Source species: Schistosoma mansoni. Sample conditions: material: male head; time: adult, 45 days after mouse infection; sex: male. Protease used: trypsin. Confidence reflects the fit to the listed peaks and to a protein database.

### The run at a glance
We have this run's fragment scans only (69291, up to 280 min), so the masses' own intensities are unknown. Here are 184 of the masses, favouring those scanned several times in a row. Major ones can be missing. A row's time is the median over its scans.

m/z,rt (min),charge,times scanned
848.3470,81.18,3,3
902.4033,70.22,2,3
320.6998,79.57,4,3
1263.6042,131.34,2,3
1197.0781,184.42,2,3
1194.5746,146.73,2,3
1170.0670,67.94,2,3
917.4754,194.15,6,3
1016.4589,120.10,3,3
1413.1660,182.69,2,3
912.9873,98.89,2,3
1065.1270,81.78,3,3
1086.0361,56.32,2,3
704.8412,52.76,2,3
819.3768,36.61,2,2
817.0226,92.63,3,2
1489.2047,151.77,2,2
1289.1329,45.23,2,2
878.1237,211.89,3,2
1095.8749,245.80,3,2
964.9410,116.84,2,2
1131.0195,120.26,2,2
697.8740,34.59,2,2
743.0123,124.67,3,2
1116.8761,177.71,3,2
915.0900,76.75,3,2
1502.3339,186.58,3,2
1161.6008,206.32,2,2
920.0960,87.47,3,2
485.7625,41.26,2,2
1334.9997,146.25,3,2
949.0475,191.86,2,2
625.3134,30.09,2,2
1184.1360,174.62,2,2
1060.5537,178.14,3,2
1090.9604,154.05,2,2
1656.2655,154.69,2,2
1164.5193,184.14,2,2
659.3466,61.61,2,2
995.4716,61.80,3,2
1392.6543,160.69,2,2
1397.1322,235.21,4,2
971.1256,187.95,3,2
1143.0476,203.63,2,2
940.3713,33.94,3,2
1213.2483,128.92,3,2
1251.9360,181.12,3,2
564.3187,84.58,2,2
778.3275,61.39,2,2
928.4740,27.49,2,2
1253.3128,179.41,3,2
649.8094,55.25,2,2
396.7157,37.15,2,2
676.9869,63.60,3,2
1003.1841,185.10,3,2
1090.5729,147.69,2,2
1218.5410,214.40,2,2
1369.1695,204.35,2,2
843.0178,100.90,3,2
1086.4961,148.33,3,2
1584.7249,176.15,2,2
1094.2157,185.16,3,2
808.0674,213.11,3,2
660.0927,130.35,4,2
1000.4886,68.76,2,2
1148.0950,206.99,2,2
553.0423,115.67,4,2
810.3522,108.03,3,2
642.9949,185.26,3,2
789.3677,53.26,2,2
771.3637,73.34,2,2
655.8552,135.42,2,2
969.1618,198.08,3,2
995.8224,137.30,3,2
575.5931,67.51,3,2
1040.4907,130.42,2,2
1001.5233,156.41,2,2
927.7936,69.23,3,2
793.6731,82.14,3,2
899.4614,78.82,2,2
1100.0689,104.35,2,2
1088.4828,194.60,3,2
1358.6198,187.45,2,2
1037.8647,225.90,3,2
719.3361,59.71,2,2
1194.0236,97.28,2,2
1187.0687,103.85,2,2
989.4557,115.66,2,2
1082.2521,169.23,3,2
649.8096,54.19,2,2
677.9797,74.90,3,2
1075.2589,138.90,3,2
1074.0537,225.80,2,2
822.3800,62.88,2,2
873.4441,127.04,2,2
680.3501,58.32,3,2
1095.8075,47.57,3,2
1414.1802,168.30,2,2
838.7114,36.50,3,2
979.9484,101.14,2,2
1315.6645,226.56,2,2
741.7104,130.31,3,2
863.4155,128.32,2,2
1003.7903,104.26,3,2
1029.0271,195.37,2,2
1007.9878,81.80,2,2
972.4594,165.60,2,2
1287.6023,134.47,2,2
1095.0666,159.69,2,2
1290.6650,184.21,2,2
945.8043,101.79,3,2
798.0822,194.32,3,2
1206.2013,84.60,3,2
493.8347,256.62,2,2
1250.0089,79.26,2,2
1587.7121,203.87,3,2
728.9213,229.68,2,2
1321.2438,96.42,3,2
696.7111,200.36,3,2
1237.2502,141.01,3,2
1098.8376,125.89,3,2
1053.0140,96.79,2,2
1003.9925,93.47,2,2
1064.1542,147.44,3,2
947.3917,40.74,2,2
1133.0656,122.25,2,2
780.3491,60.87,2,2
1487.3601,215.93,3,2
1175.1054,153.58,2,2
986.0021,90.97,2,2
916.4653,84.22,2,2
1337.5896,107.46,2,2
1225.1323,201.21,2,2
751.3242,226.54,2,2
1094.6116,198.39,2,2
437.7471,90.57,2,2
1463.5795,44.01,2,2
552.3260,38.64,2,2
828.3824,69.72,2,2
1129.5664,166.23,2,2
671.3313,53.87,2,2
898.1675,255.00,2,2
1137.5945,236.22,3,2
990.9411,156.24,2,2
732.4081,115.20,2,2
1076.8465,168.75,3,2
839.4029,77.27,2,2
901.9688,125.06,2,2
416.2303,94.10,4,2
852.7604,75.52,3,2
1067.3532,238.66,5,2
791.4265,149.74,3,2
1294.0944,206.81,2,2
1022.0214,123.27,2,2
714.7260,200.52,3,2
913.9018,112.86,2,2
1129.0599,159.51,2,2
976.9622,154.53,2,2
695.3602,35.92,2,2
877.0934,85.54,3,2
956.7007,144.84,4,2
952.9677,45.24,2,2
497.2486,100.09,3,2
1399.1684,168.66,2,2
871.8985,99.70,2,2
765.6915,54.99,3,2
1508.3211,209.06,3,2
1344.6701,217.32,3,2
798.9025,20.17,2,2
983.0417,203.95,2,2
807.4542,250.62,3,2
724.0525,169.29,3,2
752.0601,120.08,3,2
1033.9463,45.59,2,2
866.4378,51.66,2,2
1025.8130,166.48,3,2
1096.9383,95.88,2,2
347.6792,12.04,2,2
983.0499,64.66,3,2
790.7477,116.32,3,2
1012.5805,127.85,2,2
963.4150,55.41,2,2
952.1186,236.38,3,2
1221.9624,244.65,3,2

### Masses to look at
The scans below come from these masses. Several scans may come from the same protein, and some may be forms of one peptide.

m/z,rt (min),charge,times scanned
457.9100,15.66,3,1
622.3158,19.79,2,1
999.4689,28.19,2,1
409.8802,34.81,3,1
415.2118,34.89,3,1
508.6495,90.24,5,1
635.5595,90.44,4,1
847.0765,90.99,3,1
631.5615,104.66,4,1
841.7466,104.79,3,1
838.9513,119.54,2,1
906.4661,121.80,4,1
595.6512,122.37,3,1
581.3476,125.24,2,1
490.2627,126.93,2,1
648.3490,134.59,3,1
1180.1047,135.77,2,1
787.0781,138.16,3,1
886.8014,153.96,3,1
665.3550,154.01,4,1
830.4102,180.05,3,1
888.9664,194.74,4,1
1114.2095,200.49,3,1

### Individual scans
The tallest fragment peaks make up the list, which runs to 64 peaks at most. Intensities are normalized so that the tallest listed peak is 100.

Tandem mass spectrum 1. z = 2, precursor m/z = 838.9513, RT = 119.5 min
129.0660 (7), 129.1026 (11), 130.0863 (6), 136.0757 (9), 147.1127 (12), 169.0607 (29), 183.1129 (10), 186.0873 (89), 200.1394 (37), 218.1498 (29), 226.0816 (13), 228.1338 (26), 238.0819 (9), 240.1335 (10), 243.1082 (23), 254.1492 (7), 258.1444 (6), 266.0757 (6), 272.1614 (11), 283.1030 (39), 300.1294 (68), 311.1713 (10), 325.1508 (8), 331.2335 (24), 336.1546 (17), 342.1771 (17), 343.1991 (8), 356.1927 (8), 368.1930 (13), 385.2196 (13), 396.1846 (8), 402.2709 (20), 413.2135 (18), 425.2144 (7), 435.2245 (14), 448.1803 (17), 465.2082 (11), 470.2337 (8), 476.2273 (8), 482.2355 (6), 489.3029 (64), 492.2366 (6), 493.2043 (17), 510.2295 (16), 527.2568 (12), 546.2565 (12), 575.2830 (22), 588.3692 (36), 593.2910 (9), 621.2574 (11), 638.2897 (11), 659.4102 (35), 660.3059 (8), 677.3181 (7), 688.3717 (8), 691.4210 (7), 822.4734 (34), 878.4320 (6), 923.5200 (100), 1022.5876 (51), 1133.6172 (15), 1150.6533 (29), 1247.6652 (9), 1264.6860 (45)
Best match: GQNLNQVTYAVSALAK
Assignment confidence: 0.99
Peak annotations: {"147.11": "y1", "218.15": "y2", "331.23": "y3", "402.27": "y4", "489.30": "y5", "588.37": "y6", "659.41": "y7", "822.47": "y8", "923.52": "y9", "1022.59": "y10", "1150.65": "y11", "1264.69": "y12", "186.09": "b2", "300.13": "b3", "413.21": "b4", "527.26": "b5", "129.10": "y1-H2O", "130.09": "y1-NH3", "200.14": "y2-H2O", "1133.62": "y11-NH3", "1247.67": "y12-NH3", "169.06": "b2-NH3", "283.10": "b3-NH3", "396.18": "b4-NH3", "510.23": "b5-NH3", "638.29": "b6-NH3", "385.22": "a4", "228.13": "internal NL", "240.13": "internal AVS-H2O", "243.11": "internal QN", "254.15": "internal SAL-H2O", "258.14": "internal AVS", "272.16": "internal SAL", "336.15": "internal TYA", "342.18": "internal NLN", "343.20": "internal SALA", "356.19": "internal QNL", "435.22": "internal VTYA", "470.23": "internal QNLN", "136.08": "imm Y"}

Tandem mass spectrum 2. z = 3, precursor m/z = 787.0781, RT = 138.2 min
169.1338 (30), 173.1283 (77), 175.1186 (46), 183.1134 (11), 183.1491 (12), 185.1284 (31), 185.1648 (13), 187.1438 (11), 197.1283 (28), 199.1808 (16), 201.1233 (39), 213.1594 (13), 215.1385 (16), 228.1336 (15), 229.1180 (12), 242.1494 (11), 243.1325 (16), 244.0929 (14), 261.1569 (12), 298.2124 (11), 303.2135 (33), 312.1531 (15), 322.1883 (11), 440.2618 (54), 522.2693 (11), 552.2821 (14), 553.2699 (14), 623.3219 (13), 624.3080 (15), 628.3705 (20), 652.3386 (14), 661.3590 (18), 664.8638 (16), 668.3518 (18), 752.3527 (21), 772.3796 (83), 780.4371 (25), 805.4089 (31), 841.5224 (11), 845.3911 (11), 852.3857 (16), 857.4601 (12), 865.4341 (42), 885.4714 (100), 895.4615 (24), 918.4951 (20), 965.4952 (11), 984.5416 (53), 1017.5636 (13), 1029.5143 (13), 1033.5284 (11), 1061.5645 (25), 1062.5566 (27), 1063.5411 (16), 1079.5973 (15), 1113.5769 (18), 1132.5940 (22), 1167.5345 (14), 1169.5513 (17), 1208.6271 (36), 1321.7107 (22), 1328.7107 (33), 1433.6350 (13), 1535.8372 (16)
Best match: KGTLEDQIVQ(deam)ANPVLEAYGNAK
Assignment confidence: 0.70
Other candidates: KGTLEDQIVQAN(deam)PVLEAYGNAK (0.10); KGTLEDQIVQANPVLEAYGNAK as its M+1 isotope (0.10)
Peak annotations for the leading candidate: {"552.28": "y5", "623.32": "y6", "752.35": "y7", "865.43": "y8", "1061.56": "y10", "772.38": "b7", "885.47": "b8", "984.54": "b9", "1113.58": "b10", "201.12": "y2-NH3", "522.27": "y10-H2O^2+", "895.46": "b17-H2O^2+"}

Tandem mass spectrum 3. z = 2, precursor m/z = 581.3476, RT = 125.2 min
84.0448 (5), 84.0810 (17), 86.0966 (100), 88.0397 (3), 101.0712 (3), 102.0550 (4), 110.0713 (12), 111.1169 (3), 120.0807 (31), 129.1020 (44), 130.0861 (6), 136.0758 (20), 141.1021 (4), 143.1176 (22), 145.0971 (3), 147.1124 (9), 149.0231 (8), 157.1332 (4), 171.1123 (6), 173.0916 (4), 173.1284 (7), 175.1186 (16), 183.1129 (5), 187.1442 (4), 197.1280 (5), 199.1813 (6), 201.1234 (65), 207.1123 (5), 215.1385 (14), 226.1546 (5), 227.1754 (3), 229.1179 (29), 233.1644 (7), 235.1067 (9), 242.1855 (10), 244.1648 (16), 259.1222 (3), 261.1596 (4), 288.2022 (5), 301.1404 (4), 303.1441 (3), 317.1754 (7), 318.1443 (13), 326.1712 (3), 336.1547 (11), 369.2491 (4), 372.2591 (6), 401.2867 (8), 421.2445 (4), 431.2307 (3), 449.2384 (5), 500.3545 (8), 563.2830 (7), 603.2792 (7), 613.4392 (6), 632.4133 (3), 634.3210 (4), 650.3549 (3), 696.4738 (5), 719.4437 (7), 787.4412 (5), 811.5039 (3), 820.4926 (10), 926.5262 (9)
Best match: DLLTSFLKPK
Assignment confidence: 0.99
Peak annotations: {"147.11": "y1", "244.16": "y2", "372.26": "y3", "632.41": "y5", "719.44": "y6", "820.49": "y7", "229.12": "b2", "129.10": "y1-H2O", "130.09": "y1-NH3", "226.15": "y2-H2O", "88.04": "a1", "201.12": "a2", "187.14": "internal LT-CO", "197.13": "internal LT-H2O", "199.18": "internal LL-CO", "207.11": "internal SF-CO", "215.14": "internal LT", "227.18": "internal LL", "233.16": "internal FL-CO", "235.11": "internal SF", "242.19": "internal LK", "261.16": "internal FL", "318.14": "internal TSF-H2O", "336.15": "internal TSF", "449.24": "internal LTSF", "84.08": "imm K-NH3", "86.10": "imm L/I", "120.08": "imm F"}

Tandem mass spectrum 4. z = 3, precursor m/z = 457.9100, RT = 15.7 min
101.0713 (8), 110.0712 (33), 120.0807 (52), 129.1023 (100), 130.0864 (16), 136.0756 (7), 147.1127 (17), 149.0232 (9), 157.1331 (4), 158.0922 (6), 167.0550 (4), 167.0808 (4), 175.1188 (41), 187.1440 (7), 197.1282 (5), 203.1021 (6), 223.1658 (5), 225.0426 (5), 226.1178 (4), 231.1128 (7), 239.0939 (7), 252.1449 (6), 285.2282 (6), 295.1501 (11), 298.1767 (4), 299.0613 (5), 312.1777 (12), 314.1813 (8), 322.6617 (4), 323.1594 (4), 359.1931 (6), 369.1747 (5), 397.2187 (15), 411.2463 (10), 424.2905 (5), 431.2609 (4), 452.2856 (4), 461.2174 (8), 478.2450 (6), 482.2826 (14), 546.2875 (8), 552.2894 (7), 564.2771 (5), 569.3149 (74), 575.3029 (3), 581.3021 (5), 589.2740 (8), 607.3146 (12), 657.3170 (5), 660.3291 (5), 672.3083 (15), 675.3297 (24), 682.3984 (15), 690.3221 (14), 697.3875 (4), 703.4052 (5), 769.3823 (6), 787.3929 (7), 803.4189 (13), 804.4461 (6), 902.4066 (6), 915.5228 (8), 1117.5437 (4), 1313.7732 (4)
Best match: KGGAM(ox)QTISAVHR
Assignment confidence: 0.99
Peak annotations: {"175.12": "y1", "312.18": "y2", "411.25": "y3", "482.28": "y4", "569.31": "y5", "682.40": "y6", "314.18": "b4", "461.22": "b5", "231.11": "b5^2+", "589.27": "b6", "690.32": "b7", "158.09": "y1-NH3", "295.15": "y2-NH3", "552.29": "y5-NH3", "226.12": "b3-NH3", "397.22": "b5-CH4SO", "672.31": "b7-H2O", "101.07": "imm Q", "110.07": "imm H"}

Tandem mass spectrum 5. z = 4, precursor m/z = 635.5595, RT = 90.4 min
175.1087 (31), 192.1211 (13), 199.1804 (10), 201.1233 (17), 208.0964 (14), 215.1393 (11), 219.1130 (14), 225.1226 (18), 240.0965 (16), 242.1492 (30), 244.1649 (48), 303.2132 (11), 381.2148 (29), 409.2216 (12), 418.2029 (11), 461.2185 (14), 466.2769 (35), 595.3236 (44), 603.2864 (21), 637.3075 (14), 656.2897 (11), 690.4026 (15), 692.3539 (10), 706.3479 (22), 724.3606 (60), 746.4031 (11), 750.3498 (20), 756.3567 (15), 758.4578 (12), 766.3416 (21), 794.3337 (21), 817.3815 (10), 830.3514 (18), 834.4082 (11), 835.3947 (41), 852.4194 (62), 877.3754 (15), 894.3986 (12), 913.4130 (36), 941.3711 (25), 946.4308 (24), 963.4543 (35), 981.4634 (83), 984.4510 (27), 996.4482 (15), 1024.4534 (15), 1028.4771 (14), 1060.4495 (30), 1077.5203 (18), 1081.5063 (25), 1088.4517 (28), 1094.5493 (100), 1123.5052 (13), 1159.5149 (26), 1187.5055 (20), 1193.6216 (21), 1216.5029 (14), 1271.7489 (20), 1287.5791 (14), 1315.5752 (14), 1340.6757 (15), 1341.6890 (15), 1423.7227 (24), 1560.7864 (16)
Best match: LQQFFNHHM(ox)FVLEQEEYKR
Assignment confidence: 0.99
Peak annotations: {"303.21": "y2", "466.28": "y3", "595.32": "y4", "724.36": "y5", "852.42": "y6", "981.46": "y7", "1094.55": "y8", "1193.62": "y9", "1340.68": "y10", "242.15": "b2", "706.35": "y5-H2O", "834.41": "y6-H2O", "835.39": "y6-NH3", "418.20": "y6-NH3^2+", "963.45": "y7-H2O", "1077.52": "y8-NH3", "1423.72": "y11-CH4SO", "1560.79": "y12-CH4SO", "225.12": "b2-NH3", "1028.48": "b16-H2O^2+", "1341.69": "y10 isotope"}

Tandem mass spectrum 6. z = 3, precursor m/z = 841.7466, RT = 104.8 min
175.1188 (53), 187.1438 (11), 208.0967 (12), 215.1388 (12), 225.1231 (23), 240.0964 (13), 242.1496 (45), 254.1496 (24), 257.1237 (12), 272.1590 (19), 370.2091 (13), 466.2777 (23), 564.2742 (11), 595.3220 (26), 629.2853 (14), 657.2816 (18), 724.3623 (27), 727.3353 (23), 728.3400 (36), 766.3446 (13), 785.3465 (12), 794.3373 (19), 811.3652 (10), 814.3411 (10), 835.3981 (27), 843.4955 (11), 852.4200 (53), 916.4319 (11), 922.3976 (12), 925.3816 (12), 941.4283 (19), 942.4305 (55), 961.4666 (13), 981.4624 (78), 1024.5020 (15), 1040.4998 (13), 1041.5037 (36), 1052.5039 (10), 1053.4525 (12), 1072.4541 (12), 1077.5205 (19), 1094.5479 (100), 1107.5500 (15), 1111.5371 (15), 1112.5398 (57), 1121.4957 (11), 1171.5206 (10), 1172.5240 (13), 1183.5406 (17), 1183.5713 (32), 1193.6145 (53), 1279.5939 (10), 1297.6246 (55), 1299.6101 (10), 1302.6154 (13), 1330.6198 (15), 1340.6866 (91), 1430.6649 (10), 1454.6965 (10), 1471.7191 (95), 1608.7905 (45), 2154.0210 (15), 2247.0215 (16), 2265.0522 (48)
Compared with scan 5, the neutral mass is about 15.99 Da lighter. Shared peaks include scan 5's y3, y4, y5, y6, y7, y8, y9 and y10.
Best match: LQQFFNHHMFVLEQEEYKR
Assignment confidence: 0.99
Peak annotations: {"175.12": "y1", "466.28": "y3", "595.32": "y4", "724.36": "y5", "852.42": "y6", "981.46": "y7", "1094.55": "y8", "1193.61": "y9", "1340.69": "y10", "1471.72": "y11", "1608.79": "y12", "2154.02": "y16", "1077.52": "y16^2+", "242.15": "b2", "370.21": "b3", "1052.50": "b8", "1183.54": "b9", "1330.62": "b10", "835.40": "y6-NH3", "1454.70": "y11-NH3", "2265.05": "y17-NH3", "225.12": "b2-NH3", "1302.62": "a10", "257.12": "internal QQ"}
Looks chimeric with: GITINAAVVDYSTSNR (2+), giving b3 272.16, y5 564.27, y6 727.34, y8 941.43, y9 1040.50, y10 1111.54

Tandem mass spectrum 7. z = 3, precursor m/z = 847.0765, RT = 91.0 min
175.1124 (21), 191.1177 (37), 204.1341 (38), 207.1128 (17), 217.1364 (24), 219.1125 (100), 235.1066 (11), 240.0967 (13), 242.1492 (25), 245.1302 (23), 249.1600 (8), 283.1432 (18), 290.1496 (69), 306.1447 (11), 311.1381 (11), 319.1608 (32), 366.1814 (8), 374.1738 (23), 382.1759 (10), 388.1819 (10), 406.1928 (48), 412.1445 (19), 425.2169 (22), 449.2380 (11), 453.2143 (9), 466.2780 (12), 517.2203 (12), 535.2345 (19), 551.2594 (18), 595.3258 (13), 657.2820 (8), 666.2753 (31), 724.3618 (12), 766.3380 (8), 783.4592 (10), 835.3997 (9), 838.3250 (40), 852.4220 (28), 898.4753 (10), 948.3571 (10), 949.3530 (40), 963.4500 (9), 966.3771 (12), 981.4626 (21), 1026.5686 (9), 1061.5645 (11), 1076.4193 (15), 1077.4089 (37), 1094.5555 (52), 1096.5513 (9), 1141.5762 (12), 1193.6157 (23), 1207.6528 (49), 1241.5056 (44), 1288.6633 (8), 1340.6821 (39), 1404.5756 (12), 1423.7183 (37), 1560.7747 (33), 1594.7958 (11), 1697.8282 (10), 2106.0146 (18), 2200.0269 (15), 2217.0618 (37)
The same neutral mass as scan 5, in a different charge state. Shared peaks include that scan's y3, y4, y5, y6, y7, y8, y9 and y10.
Best match: LQQFFNHHM(ox)FVLEQEEYKR
Assignment confidence: 0.99
Peak annotations: {"466.28": "y3", "595.33": "y4", "724.36": "y5", "852.42": "y6", "981.46": "y7", "1094.56": "y8", "1193.62": "y9", "1340.68": "y10", "242.15": "b2", "835.40": "y6-NH3", "963.45": "y7-H2O", "1423.72": "y11-CH4SO", "1560.77": "y12-CH4SO", "1697.83": "y13-CH4SO", "2106.01": "y16-CH4SO"}

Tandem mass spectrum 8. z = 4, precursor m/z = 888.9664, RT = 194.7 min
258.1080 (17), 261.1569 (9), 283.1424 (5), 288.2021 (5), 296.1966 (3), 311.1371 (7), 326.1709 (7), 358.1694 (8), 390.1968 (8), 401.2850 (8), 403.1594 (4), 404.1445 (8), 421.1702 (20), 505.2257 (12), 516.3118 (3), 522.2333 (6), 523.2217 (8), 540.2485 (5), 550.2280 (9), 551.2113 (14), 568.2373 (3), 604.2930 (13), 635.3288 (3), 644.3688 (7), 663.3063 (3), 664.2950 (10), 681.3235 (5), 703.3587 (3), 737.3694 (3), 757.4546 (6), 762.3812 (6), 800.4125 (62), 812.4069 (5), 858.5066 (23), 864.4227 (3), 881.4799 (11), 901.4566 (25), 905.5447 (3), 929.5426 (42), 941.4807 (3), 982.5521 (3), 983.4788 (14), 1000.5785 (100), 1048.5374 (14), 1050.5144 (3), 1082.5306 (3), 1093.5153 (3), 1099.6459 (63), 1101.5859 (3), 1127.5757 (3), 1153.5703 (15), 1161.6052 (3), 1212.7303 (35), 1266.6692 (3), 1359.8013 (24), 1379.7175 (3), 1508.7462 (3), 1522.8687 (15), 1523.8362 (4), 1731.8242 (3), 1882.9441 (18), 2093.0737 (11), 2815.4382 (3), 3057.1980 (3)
Best match: NKDPLNDSVVALLGDSKDPLVSNLFTPVVDEGGK
Assignment confidence: 0.90
Peak annotations: {"261.16": "y3", "390.20": "y4", "505.23": "y5", "604.29": "y6", "703.36": "y7", "800.41": "y8", "901.46": "y9", "1048.54": "y10", "1161.61": "y11", "358.17": "b3", "983.48": "b9", "1082.53": "b10", "1153.57": "b11", "1266.67": "b12", "941.48": "b18^2+", "1050.51": "y20-NH3^2+", "296.20": "internal PVV", "326.17": "internal DPL"}

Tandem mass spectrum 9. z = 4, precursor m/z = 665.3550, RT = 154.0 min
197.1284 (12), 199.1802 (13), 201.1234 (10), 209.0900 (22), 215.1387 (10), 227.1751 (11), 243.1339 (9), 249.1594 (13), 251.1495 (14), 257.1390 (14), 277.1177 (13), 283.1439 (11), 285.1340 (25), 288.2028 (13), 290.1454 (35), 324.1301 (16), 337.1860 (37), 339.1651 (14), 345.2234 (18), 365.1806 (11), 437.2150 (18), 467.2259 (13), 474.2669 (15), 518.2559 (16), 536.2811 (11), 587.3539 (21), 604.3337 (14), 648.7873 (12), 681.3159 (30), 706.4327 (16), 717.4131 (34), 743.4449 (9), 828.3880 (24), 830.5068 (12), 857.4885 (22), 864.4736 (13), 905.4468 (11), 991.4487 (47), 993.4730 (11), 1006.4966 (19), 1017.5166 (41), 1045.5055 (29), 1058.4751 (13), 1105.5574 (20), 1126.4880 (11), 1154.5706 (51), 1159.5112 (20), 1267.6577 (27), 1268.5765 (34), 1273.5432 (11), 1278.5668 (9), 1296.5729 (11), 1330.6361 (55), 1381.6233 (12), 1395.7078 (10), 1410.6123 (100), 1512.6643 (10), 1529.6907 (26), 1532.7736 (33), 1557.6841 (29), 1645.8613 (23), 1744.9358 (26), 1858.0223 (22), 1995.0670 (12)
Best match: (pyro)-QPGVIDAHLVLHQLHC(cam)NGVLEGIR
Assignment confidence: 0.99
Peak annotations: {"288.20": "y2", "345.22": "y3", "474.27": "y4", "587.35": "y5", "743.44": "y7", "857.49": "y8", "1017.52": "y9", "1154.57": "y10", "1267.66": "y11", "1395.71": "y12", "1532.77": "y13", "1645.86": "y14", "1744.94": "y15", "1858.02": "y16", "1995.07": "y17", "209.09": "b2", "365.18": "b4", "337.19": "a4", "324.13": "internal DAH", "437.22": "internal IDAH"}

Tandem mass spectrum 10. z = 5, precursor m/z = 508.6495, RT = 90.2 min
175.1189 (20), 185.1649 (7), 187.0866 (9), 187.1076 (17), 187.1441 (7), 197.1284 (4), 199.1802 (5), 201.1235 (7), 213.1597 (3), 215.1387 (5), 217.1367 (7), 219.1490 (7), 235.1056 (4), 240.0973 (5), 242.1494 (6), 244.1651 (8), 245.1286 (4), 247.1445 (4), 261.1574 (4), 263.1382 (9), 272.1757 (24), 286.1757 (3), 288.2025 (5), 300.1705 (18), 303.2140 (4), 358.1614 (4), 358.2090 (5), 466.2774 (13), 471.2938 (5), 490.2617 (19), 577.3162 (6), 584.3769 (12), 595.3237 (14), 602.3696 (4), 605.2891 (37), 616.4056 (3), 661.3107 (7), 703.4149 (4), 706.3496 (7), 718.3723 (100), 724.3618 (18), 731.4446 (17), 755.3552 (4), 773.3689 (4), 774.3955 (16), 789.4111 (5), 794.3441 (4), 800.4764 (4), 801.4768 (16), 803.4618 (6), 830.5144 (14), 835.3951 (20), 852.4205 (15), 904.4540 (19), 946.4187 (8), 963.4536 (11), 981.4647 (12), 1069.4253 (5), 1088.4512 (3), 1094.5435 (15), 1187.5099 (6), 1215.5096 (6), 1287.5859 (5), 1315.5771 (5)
The same neutral mass as scan 5, at another charge and at about the same time. Recurring here: that scan's b2, y2, y3, y4, y5, y6, y7 and y8.
Best match: LQQFFNHHM(ox)FVLEQEEYKR
Assignment confidence: 0.99
Peak annotations: {"175.12": "y1", "303.21": "y2", "466.28": "y3", "595.32": "y4", "724.36": "y5", "852.42": "y6", "981.46": "y7", "1094.54": "y8", "242.15": "b2", "706.35": "y5-H2O", "835.40": "y6-NH3", "963.45": "y7-H2O"}

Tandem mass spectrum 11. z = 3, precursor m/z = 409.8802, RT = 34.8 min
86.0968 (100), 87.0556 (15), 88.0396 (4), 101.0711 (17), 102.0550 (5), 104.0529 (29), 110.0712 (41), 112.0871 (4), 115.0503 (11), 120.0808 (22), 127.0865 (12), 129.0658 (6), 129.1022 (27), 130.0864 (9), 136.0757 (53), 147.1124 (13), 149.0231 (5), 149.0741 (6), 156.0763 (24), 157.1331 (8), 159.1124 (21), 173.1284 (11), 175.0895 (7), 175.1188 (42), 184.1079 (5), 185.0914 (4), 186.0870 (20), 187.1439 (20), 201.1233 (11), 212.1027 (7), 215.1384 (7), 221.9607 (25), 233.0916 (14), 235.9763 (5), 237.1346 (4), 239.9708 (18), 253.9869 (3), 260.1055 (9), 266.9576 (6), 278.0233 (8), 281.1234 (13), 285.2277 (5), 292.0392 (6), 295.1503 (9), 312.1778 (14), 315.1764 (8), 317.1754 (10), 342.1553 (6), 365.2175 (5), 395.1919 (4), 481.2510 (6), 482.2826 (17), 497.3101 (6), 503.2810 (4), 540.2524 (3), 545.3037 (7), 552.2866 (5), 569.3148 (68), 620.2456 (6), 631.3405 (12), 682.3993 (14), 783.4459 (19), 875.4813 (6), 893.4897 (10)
Relative to scan 4, the neutral mass is about 144.09 Da lighter. Recurring here: scan 4's y1, y2, y4, y5 and y6.
Best match: GGAMQTISAVHR
Assignment confidence: 0.99
Peak annotations: {"175.12": "y1", "312.18": "y2", "482.28": "y4", "569.31": "y5", "682.40": "y6", "783.45": "y7", "115.05": "b2", "186.09": "b3", "295.15": "y2-NH3", "552.29": "y5-NH3", "893.49": "y8-H2O", "87.06": "a2", "129.07": "internal GA", "173.13": "internal IS-CO", "187.14": "internal TI-CO", "201.12": "internal IS", "215.14": "internal TI", "237.13": "internal VH", "260.11": "internal MQ", "86.10": "imm L/I", "101.07": "imm Q", "104.05": "imm M", "110.07": "imm H", "112.09": "imm R-NH3"}

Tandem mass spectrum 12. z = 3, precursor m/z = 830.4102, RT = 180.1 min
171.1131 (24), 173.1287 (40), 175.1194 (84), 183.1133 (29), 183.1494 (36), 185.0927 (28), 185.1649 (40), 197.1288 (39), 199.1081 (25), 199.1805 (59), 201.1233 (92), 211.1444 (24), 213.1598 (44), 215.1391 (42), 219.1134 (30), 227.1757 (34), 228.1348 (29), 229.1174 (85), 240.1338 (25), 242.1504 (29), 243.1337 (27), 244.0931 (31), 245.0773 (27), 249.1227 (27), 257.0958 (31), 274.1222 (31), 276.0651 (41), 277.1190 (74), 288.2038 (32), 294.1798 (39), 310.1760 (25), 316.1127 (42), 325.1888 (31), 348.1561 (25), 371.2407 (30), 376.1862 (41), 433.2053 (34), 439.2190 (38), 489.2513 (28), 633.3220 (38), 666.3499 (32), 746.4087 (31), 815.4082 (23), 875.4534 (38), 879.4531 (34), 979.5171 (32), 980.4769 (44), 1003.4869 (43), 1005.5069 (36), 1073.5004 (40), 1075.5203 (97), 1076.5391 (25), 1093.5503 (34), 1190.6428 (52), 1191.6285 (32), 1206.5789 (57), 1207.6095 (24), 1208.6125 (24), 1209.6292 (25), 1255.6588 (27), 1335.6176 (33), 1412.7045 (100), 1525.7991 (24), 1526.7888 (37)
Best match: LC(cam)DEAFEVLGFNDDEKLSLFK
Assignment confidence: 0.90
Peak annotations: {"294.18": "y2", "1208.61": "y10", "1412.70": "y12", "1525.80": "y13", "274.12": "b2"}

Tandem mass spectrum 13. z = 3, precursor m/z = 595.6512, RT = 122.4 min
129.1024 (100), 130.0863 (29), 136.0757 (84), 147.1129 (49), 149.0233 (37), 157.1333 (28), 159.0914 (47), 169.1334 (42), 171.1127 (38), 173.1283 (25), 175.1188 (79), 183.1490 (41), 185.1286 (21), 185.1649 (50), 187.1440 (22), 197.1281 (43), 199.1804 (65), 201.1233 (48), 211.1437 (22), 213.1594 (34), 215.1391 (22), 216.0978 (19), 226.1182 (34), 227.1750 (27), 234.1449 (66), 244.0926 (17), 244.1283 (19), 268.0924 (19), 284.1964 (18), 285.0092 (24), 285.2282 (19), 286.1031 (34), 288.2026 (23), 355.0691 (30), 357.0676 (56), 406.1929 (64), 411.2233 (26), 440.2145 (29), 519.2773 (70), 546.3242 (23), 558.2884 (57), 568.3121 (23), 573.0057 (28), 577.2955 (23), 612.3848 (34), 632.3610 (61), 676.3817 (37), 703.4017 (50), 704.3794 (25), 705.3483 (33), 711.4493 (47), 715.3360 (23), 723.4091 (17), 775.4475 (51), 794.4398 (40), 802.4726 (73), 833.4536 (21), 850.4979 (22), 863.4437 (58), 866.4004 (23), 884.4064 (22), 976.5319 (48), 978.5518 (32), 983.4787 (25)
Best match: NKDPLNDSVVALLGDSK
Assignment confidence: 0.99
Peak annotations: {"147.11": "y1", "234.14": "y2", "406.19": "y4", "519.28": "y5", "632.36": "y6", "703.40": "y7", "802.47": "y8", "568.31": "b5", "884.41": "b8", "983.48": "b9", "577.30": "b11^2+", "129.10": "y1-H2O", "130.09": "y1-NH3", "226.12": "b2-NH3", "866.40": "b8-H2O", "284.20": "internal VAL", "440.21": "internal DPLN"}

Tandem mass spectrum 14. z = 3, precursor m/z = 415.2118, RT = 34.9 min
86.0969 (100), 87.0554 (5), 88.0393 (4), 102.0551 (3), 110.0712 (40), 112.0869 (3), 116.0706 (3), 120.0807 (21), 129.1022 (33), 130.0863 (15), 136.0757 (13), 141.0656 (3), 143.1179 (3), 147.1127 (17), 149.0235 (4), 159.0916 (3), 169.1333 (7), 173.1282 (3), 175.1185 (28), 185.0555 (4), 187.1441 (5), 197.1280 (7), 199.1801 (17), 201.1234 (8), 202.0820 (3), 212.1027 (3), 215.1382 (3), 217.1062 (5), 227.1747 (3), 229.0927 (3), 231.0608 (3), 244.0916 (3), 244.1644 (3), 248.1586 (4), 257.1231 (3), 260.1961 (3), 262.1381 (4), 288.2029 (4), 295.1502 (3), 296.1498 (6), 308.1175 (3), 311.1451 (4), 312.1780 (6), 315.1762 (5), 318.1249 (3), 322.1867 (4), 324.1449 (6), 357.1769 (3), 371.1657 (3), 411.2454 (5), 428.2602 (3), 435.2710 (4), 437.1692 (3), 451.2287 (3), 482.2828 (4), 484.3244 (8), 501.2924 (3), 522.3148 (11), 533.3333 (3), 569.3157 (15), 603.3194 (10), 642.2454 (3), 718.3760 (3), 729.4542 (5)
Relative to scan 11, the neutral mass is about 15.99 Da heavier. Shared peaks include that scan's y1, y2, y4 and y5.
Best match: GGAM(ox)QTISAVHR
Assignment confidence: 0.90
Peak annotations: {"175.12": "y1", "312.18": "y2", "411.25": "y3", "482.28": "y4", "569.32": "y5", "295.15": "y2-NH3", "87.06": "a2", "86.10": "imm L/I", "110.07": "imm H", "112.09": "imm R-NH3"}

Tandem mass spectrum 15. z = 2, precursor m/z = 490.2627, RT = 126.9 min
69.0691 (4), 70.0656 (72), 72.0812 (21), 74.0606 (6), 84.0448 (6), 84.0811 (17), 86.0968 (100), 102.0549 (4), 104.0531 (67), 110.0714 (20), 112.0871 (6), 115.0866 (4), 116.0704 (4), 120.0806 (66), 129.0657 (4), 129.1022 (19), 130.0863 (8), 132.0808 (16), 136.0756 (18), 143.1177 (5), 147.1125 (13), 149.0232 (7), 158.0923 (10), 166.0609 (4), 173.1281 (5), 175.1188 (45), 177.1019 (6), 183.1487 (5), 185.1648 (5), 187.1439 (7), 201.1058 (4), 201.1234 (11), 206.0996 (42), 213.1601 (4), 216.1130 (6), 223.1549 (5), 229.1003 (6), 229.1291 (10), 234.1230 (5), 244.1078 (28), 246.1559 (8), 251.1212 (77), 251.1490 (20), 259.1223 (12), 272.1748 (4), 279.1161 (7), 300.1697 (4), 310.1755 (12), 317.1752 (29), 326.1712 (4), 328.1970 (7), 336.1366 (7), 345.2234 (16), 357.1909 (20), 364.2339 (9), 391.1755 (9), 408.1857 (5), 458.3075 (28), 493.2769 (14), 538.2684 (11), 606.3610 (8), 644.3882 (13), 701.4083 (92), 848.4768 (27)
Best match: MFGWLVAR
Assignment confidence: 0.99
Peak annotations: {"175.12": "y1", "246.16": "y2", "345.22": "y3", "458.31": "y4", "644.39": "y5", "701.41": "y6", "848.48": "y7", "279.12": "b2", "336.14": "b3", "158.09": "y1-NH3", "229.13": "y2-NH3", "328.20": "y3-NH3", "251.12": "a2", "185.16": "internal LV-CO", "213.16": "internal LV", "216.11": "internal GW-CO", "244.11": "internal GW", "272.17": "internal WL-CO", "300.17": "internal WL", "357.19": "internal GWL", "391.18": "internal FGW", "72.08": "imm V", "86.10": "imm L/I", "104.05": "imm M", "112.09": "imm R-NH3", "120.08": "imm F"}

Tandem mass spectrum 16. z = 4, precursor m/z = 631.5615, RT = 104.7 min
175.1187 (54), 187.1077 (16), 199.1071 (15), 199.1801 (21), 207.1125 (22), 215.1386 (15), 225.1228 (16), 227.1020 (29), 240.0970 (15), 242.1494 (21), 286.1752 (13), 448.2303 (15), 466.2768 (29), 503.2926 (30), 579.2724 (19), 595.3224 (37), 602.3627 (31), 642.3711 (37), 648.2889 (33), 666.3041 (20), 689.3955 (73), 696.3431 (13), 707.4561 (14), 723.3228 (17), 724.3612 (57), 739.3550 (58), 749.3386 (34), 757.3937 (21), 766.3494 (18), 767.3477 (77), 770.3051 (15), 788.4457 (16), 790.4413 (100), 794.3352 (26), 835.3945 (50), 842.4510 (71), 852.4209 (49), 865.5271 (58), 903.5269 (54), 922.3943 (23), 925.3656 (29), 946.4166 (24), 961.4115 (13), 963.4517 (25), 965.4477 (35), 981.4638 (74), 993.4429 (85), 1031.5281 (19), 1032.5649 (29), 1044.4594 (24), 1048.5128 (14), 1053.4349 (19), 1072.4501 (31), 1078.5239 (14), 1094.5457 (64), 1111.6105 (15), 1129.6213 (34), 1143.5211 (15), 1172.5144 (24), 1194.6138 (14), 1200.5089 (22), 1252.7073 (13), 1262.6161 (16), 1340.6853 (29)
Same neutral mass as scan 6, in a different charge state and at about the same time. Shared peaks include scan 6's y1, y3, y4, y5, y6, y7, y8 and y10.
Best match: LQQFFNHHMFVLEQEEYKR
Assignment confidence: 0.99
Peak annotations: {"175.12": "y1", "466.28": "y3", "595.32": "y4", "724.36": "y5", "852.42": "y6", "981.46": "y7", "1094.55": "y8", "1340.69": "y10", "242.15": "b2", "835.39": "y6-NH3", "963.45": "y7-H2O", "225.12": "b2-NH3"}

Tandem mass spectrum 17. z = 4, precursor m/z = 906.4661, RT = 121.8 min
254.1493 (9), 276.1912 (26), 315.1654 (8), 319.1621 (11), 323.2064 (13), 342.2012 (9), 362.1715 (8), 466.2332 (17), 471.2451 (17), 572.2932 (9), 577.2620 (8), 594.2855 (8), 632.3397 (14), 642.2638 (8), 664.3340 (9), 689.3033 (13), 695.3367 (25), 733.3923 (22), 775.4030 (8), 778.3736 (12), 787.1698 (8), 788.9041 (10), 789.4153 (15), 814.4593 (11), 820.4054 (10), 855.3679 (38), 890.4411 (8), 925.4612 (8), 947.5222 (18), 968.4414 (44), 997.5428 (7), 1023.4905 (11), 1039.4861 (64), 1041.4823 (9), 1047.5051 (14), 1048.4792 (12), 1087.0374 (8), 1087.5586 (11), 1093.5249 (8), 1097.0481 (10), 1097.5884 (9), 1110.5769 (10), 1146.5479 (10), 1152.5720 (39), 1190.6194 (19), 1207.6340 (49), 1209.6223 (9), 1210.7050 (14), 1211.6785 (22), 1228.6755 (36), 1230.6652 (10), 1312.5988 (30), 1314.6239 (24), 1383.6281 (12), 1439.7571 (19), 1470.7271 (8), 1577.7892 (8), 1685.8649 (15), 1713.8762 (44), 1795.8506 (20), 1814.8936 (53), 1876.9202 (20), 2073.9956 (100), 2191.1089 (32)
Best match: PKPPKPGHVEAHFELHHYAGSVPYTITGWLEK
Assignment confidence: 0.60
Peak annotations: {"632.34": "y5", "733.39": "y6", "947.52": "y8", "1110.58": "y9", "1207.63": "y10", "323.21": "b3", "1087.04": "b19^2+", "1190.62": "y10-NH3"}

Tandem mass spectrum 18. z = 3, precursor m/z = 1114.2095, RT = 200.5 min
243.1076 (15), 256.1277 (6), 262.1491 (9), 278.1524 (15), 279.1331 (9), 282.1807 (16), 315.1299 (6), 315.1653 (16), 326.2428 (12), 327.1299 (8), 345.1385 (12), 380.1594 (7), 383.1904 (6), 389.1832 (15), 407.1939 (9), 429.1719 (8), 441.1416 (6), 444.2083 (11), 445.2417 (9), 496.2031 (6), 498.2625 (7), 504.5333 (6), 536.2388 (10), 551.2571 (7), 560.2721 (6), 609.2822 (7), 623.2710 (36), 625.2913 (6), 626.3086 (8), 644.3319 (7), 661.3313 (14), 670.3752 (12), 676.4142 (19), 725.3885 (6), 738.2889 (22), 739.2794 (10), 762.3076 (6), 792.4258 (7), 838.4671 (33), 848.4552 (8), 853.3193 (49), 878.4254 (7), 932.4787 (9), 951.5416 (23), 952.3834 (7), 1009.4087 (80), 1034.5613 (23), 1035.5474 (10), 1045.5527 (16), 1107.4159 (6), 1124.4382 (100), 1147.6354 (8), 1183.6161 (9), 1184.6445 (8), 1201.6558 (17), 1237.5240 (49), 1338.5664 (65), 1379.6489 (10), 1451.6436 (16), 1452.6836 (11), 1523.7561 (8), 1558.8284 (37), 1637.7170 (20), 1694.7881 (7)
Best match: LLVQTDPALYSFINQGELTIDGVDDSEEMK
Assignment confidence: 0.99
Peak annotations: {"278.15": "y2", "407.19": "y3", "536.24": "y4", "623.27": "y5", "738.29": "y6", "853.32": "y7", "952.38": "y8", "1009.41": "y9", "1124.44": "y10", "1237.52": "y11", "1338.57": "y12", "1451.64": "y13", "1637.72": "y15", "326.24": "b3", "670.38": "b6", "838.47": "b8", "951.54": "b9", "1201.66": "b11", "389.18": "y3-H2O", "496.20": "y9-H2O^2+", "1107.42": "y10-NH3", "1183.62": "b11-H2O", "1558.83": "b14-NH3", "243.11": "internal NQ", "282.18": "internal PAL", "315.13": "internal QGE", "327.13": "internal QTD-H2O", "345.14": "internal QTD", "429.17": "internal NQGE", "444.21": "internal VQTD", "445.24": "internal PALY"}

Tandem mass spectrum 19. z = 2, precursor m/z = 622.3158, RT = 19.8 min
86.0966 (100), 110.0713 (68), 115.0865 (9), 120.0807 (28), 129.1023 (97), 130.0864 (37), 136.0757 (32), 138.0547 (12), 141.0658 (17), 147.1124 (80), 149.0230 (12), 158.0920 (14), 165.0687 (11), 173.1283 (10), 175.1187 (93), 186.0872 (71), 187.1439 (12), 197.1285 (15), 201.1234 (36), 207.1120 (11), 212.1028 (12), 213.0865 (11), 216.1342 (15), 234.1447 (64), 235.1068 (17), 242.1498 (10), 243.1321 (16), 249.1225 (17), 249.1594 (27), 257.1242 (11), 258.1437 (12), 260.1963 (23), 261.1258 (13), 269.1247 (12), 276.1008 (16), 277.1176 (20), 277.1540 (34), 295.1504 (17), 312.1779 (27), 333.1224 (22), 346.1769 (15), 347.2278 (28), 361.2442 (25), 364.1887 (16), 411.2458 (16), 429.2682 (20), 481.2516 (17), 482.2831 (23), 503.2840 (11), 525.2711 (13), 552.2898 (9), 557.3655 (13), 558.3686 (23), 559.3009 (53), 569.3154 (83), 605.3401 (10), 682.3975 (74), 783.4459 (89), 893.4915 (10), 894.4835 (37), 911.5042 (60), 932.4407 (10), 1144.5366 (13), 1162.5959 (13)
The same neutral mass as scan 14, at another charge, but 15 min earlier. Recurring here: that scan's y1, y2, y3, y4 and y5.
Best match: GGAM(ox)QTISAVHR
Assignment confidence: 0.99
Peak annotations: {"175.12": "y1", "312.18": "y2", "411.25": "y3", "482.28": "y4", "569.32": "y5", "682.40": "y6", "783.45": "y7", "911.50": "y8", "186.09": "b3", "333.12": "b4", "932.44": "b10", "295.15": "y2-NH3", "552.29": "y5-NH3", "893.49": "y8-H2O", "894.48": "y8-NH3", "269.12": "b4-CH4SO", "158.09": "a3", "173.13": "internal IS-CO", "201.12": "internal IS", "258.14": "internal SAV", "276.10": "internal M(ox)Q", "86.10": "imm L/I", "110.07": "imm H"}

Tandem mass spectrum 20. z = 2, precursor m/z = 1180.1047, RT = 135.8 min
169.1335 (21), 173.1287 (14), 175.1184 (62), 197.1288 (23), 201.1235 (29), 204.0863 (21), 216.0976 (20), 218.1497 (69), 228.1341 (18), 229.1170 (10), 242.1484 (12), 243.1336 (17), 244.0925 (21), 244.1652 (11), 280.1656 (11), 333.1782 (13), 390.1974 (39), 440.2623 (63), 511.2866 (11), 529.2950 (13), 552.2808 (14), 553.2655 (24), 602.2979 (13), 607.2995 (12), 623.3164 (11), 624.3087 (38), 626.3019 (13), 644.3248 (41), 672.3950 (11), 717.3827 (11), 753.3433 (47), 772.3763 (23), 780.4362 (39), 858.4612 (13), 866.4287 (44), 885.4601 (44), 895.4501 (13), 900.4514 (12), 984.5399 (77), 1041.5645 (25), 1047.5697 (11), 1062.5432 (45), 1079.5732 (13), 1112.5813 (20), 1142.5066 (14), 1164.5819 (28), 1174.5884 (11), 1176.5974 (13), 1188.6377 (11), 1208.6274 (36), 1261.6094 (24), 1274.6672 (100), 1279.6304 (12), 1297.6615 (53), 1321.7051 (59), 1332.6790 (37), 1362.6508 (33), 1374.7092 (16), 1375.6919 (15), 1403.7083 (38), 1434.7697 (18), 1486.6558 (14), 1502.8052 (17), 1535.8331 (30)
Best match: KGTLEDQIVQANPVLEAYGN(deam)AK
Assignment confidence: 0.99
Peak annotations: {"218.15": "y2", "333.18": "y3", "390.20": "y4", "553.27": "y5", "624.31": "y6", "753.34": "y7", "866.43": "y8", "1062.54": "y10", "1176.60": "y11", "1375.69": "y13", "858.46": "y16^2+", "529.30": "b5", "644.32": "b6", "772.38": "b7", "885.46": "b8", "984.54": "b9", "1112.58": "b10", "1297.66": "b12", "201.12": "y2-NH3", "511.29": "b5-H2O", "244.09": "internal GN(deam)A"}

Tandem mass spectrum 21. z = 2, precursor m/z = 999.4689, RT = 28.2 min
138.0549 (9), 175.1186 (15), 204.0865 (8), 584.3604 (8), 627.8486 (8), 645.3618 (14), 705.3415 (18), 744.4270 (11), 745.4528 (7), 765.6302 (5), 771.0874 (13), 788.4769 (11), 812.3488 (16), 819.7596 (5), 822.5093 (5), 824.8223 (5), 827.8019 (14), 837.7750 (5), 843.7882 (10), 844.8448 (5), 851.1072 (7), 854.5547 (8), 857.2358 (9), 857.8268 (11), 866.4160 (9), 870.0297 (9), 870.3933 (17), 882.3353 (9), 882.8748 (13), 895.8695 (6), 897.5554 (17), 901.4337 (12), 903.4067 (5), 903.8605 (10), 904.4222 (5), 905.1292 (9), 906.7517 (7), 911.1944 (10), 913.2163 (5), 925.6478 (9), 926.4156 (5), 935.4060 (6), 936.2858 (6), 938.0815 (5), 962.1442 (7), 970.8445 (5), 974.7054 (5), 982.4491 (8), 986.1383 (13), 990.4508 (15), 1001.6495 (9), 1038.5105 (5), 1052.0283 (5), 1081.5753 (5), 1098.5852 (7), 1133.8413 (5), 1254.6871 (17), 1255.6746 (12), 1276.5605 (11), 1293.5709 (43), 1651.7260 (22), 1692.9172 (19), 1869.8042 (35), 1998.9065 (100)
Best match: (pyro)-QRPREEQAEADGTAEAEK
Assignment confidence: 0.60
Peak annotations: {"705.34": "y7", "1293.57": "b11", "1651.73": "b15", "926.42": "b17^2+", "1276.56": "b11-NH3", "990.45": "precursor-H2O^2+"}

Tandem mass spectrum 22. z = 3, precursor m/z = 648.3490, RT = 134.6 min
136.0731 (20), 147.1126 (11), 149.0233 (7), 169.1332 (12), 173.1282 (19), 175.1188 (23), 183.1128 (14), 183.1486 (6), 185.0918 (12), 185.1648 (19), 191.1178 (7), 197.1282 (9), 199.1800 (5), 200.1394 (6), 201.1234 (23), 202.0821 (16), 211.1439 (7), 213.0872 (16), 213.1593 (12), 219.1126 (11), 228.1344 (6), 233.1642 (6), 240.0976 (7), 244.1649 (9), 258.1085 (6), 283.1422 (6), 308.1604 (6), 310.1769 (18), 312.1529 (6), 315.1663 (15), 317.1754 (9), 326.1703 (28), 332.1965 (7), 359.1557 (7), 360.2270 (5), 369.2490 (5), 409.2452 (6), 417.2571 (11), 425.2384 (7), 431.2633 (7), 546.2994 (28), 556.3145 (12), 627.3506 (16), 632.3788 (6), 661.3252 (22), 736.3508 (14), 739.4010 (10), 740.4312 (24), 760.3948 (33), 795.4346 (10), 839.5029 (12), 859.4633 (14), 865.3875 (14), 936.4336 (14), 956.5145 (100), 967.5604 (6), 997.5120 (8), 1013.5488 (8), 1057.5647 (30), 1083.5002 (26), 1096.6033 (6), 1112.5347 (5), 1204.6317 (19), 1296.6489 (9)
Best match: DPLVSNLFTPVVDEGGKR
Assignment confidence: 0.99
Peak annotations: {"175.12": "y1", "417.26": "y4", "546.30": "y5", "661.33": "y6", "760.39": "y7", "859.46": "y8", "956.51": "y9", "1057.56": "y10", "1204.63": "y11", "213.09": "b2", "326.17": "b3", "425.24": "b4", "739.40": "b7", "308.16": "b3-H2O", "185.09": "a2", "169.13": "internal PV-CO", "183.15": "internal PL-CO", "185.16": "internal LV-CO", "197.13": "internal PV", "200.14": "internal NL-CO", "202.08": "internal SN", "211.14": "internal PL", "213.16": "internal LV", "228.13": "internal NL", "315.17": "internal SNL"}
Looks chimeric with: VTEQVLAFVYK (2+), giving y1 147.11, b2 201.12, y2 310.18, y3 409.25, y4 556.31, y5 627.35, y6 740.43, y7 839.50, y8 967.56, y9 1096.60

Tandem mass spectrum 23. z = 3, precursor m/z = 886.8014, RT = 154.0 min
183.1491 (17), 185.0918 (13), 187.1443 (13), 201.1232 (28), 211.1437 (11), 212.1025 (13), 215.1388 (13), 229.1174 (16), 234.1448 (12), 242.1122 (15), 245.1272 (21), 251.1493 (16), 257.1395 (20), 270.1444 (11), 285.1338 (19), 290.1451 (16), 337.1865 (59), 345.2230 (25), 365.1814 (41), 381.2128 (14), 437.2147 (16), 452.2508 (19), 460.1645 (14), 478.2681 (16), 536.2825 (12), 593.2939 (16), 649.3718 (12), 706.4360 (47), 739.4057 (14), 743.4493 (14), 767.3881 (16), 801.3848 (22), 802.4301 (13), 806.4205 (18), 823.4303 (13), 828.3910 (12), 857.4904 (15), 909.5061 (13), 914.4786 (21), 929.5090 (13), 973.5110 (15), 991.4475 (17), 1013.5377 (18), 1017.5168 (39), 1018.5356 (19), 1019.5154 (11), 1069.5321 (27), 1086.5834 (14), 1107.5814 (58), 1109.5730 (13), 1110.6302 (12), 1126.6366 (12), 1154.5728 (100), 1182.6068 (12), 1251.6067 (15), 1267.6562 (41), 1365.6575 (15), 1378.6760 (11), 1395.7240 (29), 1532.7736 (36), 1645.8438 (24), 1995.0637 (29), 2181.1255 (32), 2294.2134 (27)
The same neutral mass as scan 9, in a different charge state and at about the same time. Shared peaks include that scan's y8, y9, y10, y11, y12, y13, y14 and y17.
Best match: (pyro)-QPGVIDAHLVLHQLHC(cam)NGVLEGIR
Assignment confidence: 0.99
Peak annotations: {"345.22": "y3", "743.45": "y7", "857.49": "y8", "1017.52": "y9", "1154.57": "y10", "1267.66": "y11", "1395.72": "y12", "1532.77": "y13", "1645.84": "y14", "823.43": "y14^2+", "929.51": "y16^2+", "1995.06": "y17", "2181.13": "y19", "2294.21": "y20", "365.18": "b4", "478.27": "b5", "593.29": "b6", "801.38": "b8", "914.48": "b9", "1013.54": "b10", "1126.64": "b11", "1378.68": "y12-NH3", "337.19": "a4", "201.12": "internal ID-CO", "229.12": "internal ID", "251.15": "internal HL", "437.21": "internal IDAH"}

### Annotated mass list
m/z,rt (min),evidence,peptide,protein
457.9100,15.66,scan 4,KGGAM(ox)QTISAVHR,Paramyosin (A0A3Q0KIL4)
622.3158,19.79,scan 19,GGAM(ox)QTISAVHR,Paramyosin (A0A3Q0KIL4)
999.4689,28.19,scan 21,(pyro)-QRPREEQAEADGTAEAEK (uncertain),"Paramyosin (A0A3Q0KIL4), if the peptide is right"
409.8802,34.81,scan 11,GGAMQTISAVHR,Paramyosin (A0A3Q0KIL4)
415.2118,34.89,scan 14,GGAM(ox)QTISAVHR,Paramyosin (A0A3Q0KIL4)
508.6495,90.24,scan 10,LQQFFNHHM(ox)FVLEQEEYKR,Paramyosin (A0A3Q0KIL4)
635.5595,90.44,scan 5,LQQFFNHHM(ox)FVLEQEEYKR,Paramyosin (A0A3Q0KIL4)
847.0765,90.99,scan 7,LQQFFNHHM(ox)FVLEQEEYKR,Paramyosin (A0A3Q0KIL4)
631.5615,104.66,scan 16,LQQFFNHHMFVLEQEEYKR,Paramyosin (A0A3Q0KIL4)
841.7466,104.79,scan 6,LQQFFNHHMFVLEQEEYKR,Paramyosin (A0A3Q0KIL4)
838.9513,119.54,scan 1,GQNLNQVTYAVSALAK,Paramyosin (A0A3Q0KIL4)
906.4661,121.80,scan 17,PKPPKPGHVEAHFELHHYAGSVPYTITGWLEK (uncertain),"Paramyosin (A0A3Q0KIL4), if the peptide is right"
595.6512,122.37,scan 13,NKDPLNDSVVALLGDSK,Paramyosin (A0A3Q0KIL4)
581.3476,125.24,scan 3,DLLTSFLKPK,Paramyosin (A0A3Q0KIL4)
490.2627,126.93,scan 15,MFGWLVAR,Paramyosin (A0A3Q0KIL4)
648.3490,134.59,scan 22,DPLVSNLFTPVVDEGGKR,Paramyosin (A0A3Q0KIL4)
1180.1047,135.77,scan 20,KGTLEDQIVQANPVLEAYGN(deam)AK,Paramyosin (A0A3Q0KIL4)
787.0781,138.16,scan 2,KGTLEDQIVQ(deam)ANPVLEAYGNAK (modification uncertain),Paramyosin (A0A3Q0KIL4)
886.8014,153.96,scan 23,(pyro)-QPGVIDAHLVLHQLHC(cam)NGVLEGIR,Paramyosin (A0A3Q0KIL4)
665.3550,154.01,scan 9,(pyro)-QPGVIDAHLVLHQLHC(cam)NGVLEGIR,Paramyosin (A0A3Q0KIL4)
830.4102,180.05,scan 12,LC(cam)DEAFEVLGFNDDEKLSLFK,Paramyosin (A0A3Q0KIL4)
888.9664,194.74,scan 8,NKDPLNDSVVALLGDSKDPLVSNLFTPVVDEGGK,Paramyosin (A0A3Q0KIL4)
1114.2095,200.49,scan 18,LLVQTDPALYSFINQGELTIDGVDDSEEMK,Paramyosin (A0A3Q0KIL4)

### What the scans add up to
- Scans 1, 2, 3, 4, 5, 6, 7, 8, 9, 10, 11, 12, 13, 14, 15, 16, 18, 19, 20, 22 and 23: 13 peptides of Paramyosin (A0A3Q0KIL4). These scans cover residues 206-227, 294-344, 387-396, 407-422, 428-435, 478-496, 591-625, 627-639 and 667-690 of its 1946 residues. Scans 17 and 21 may belong here too.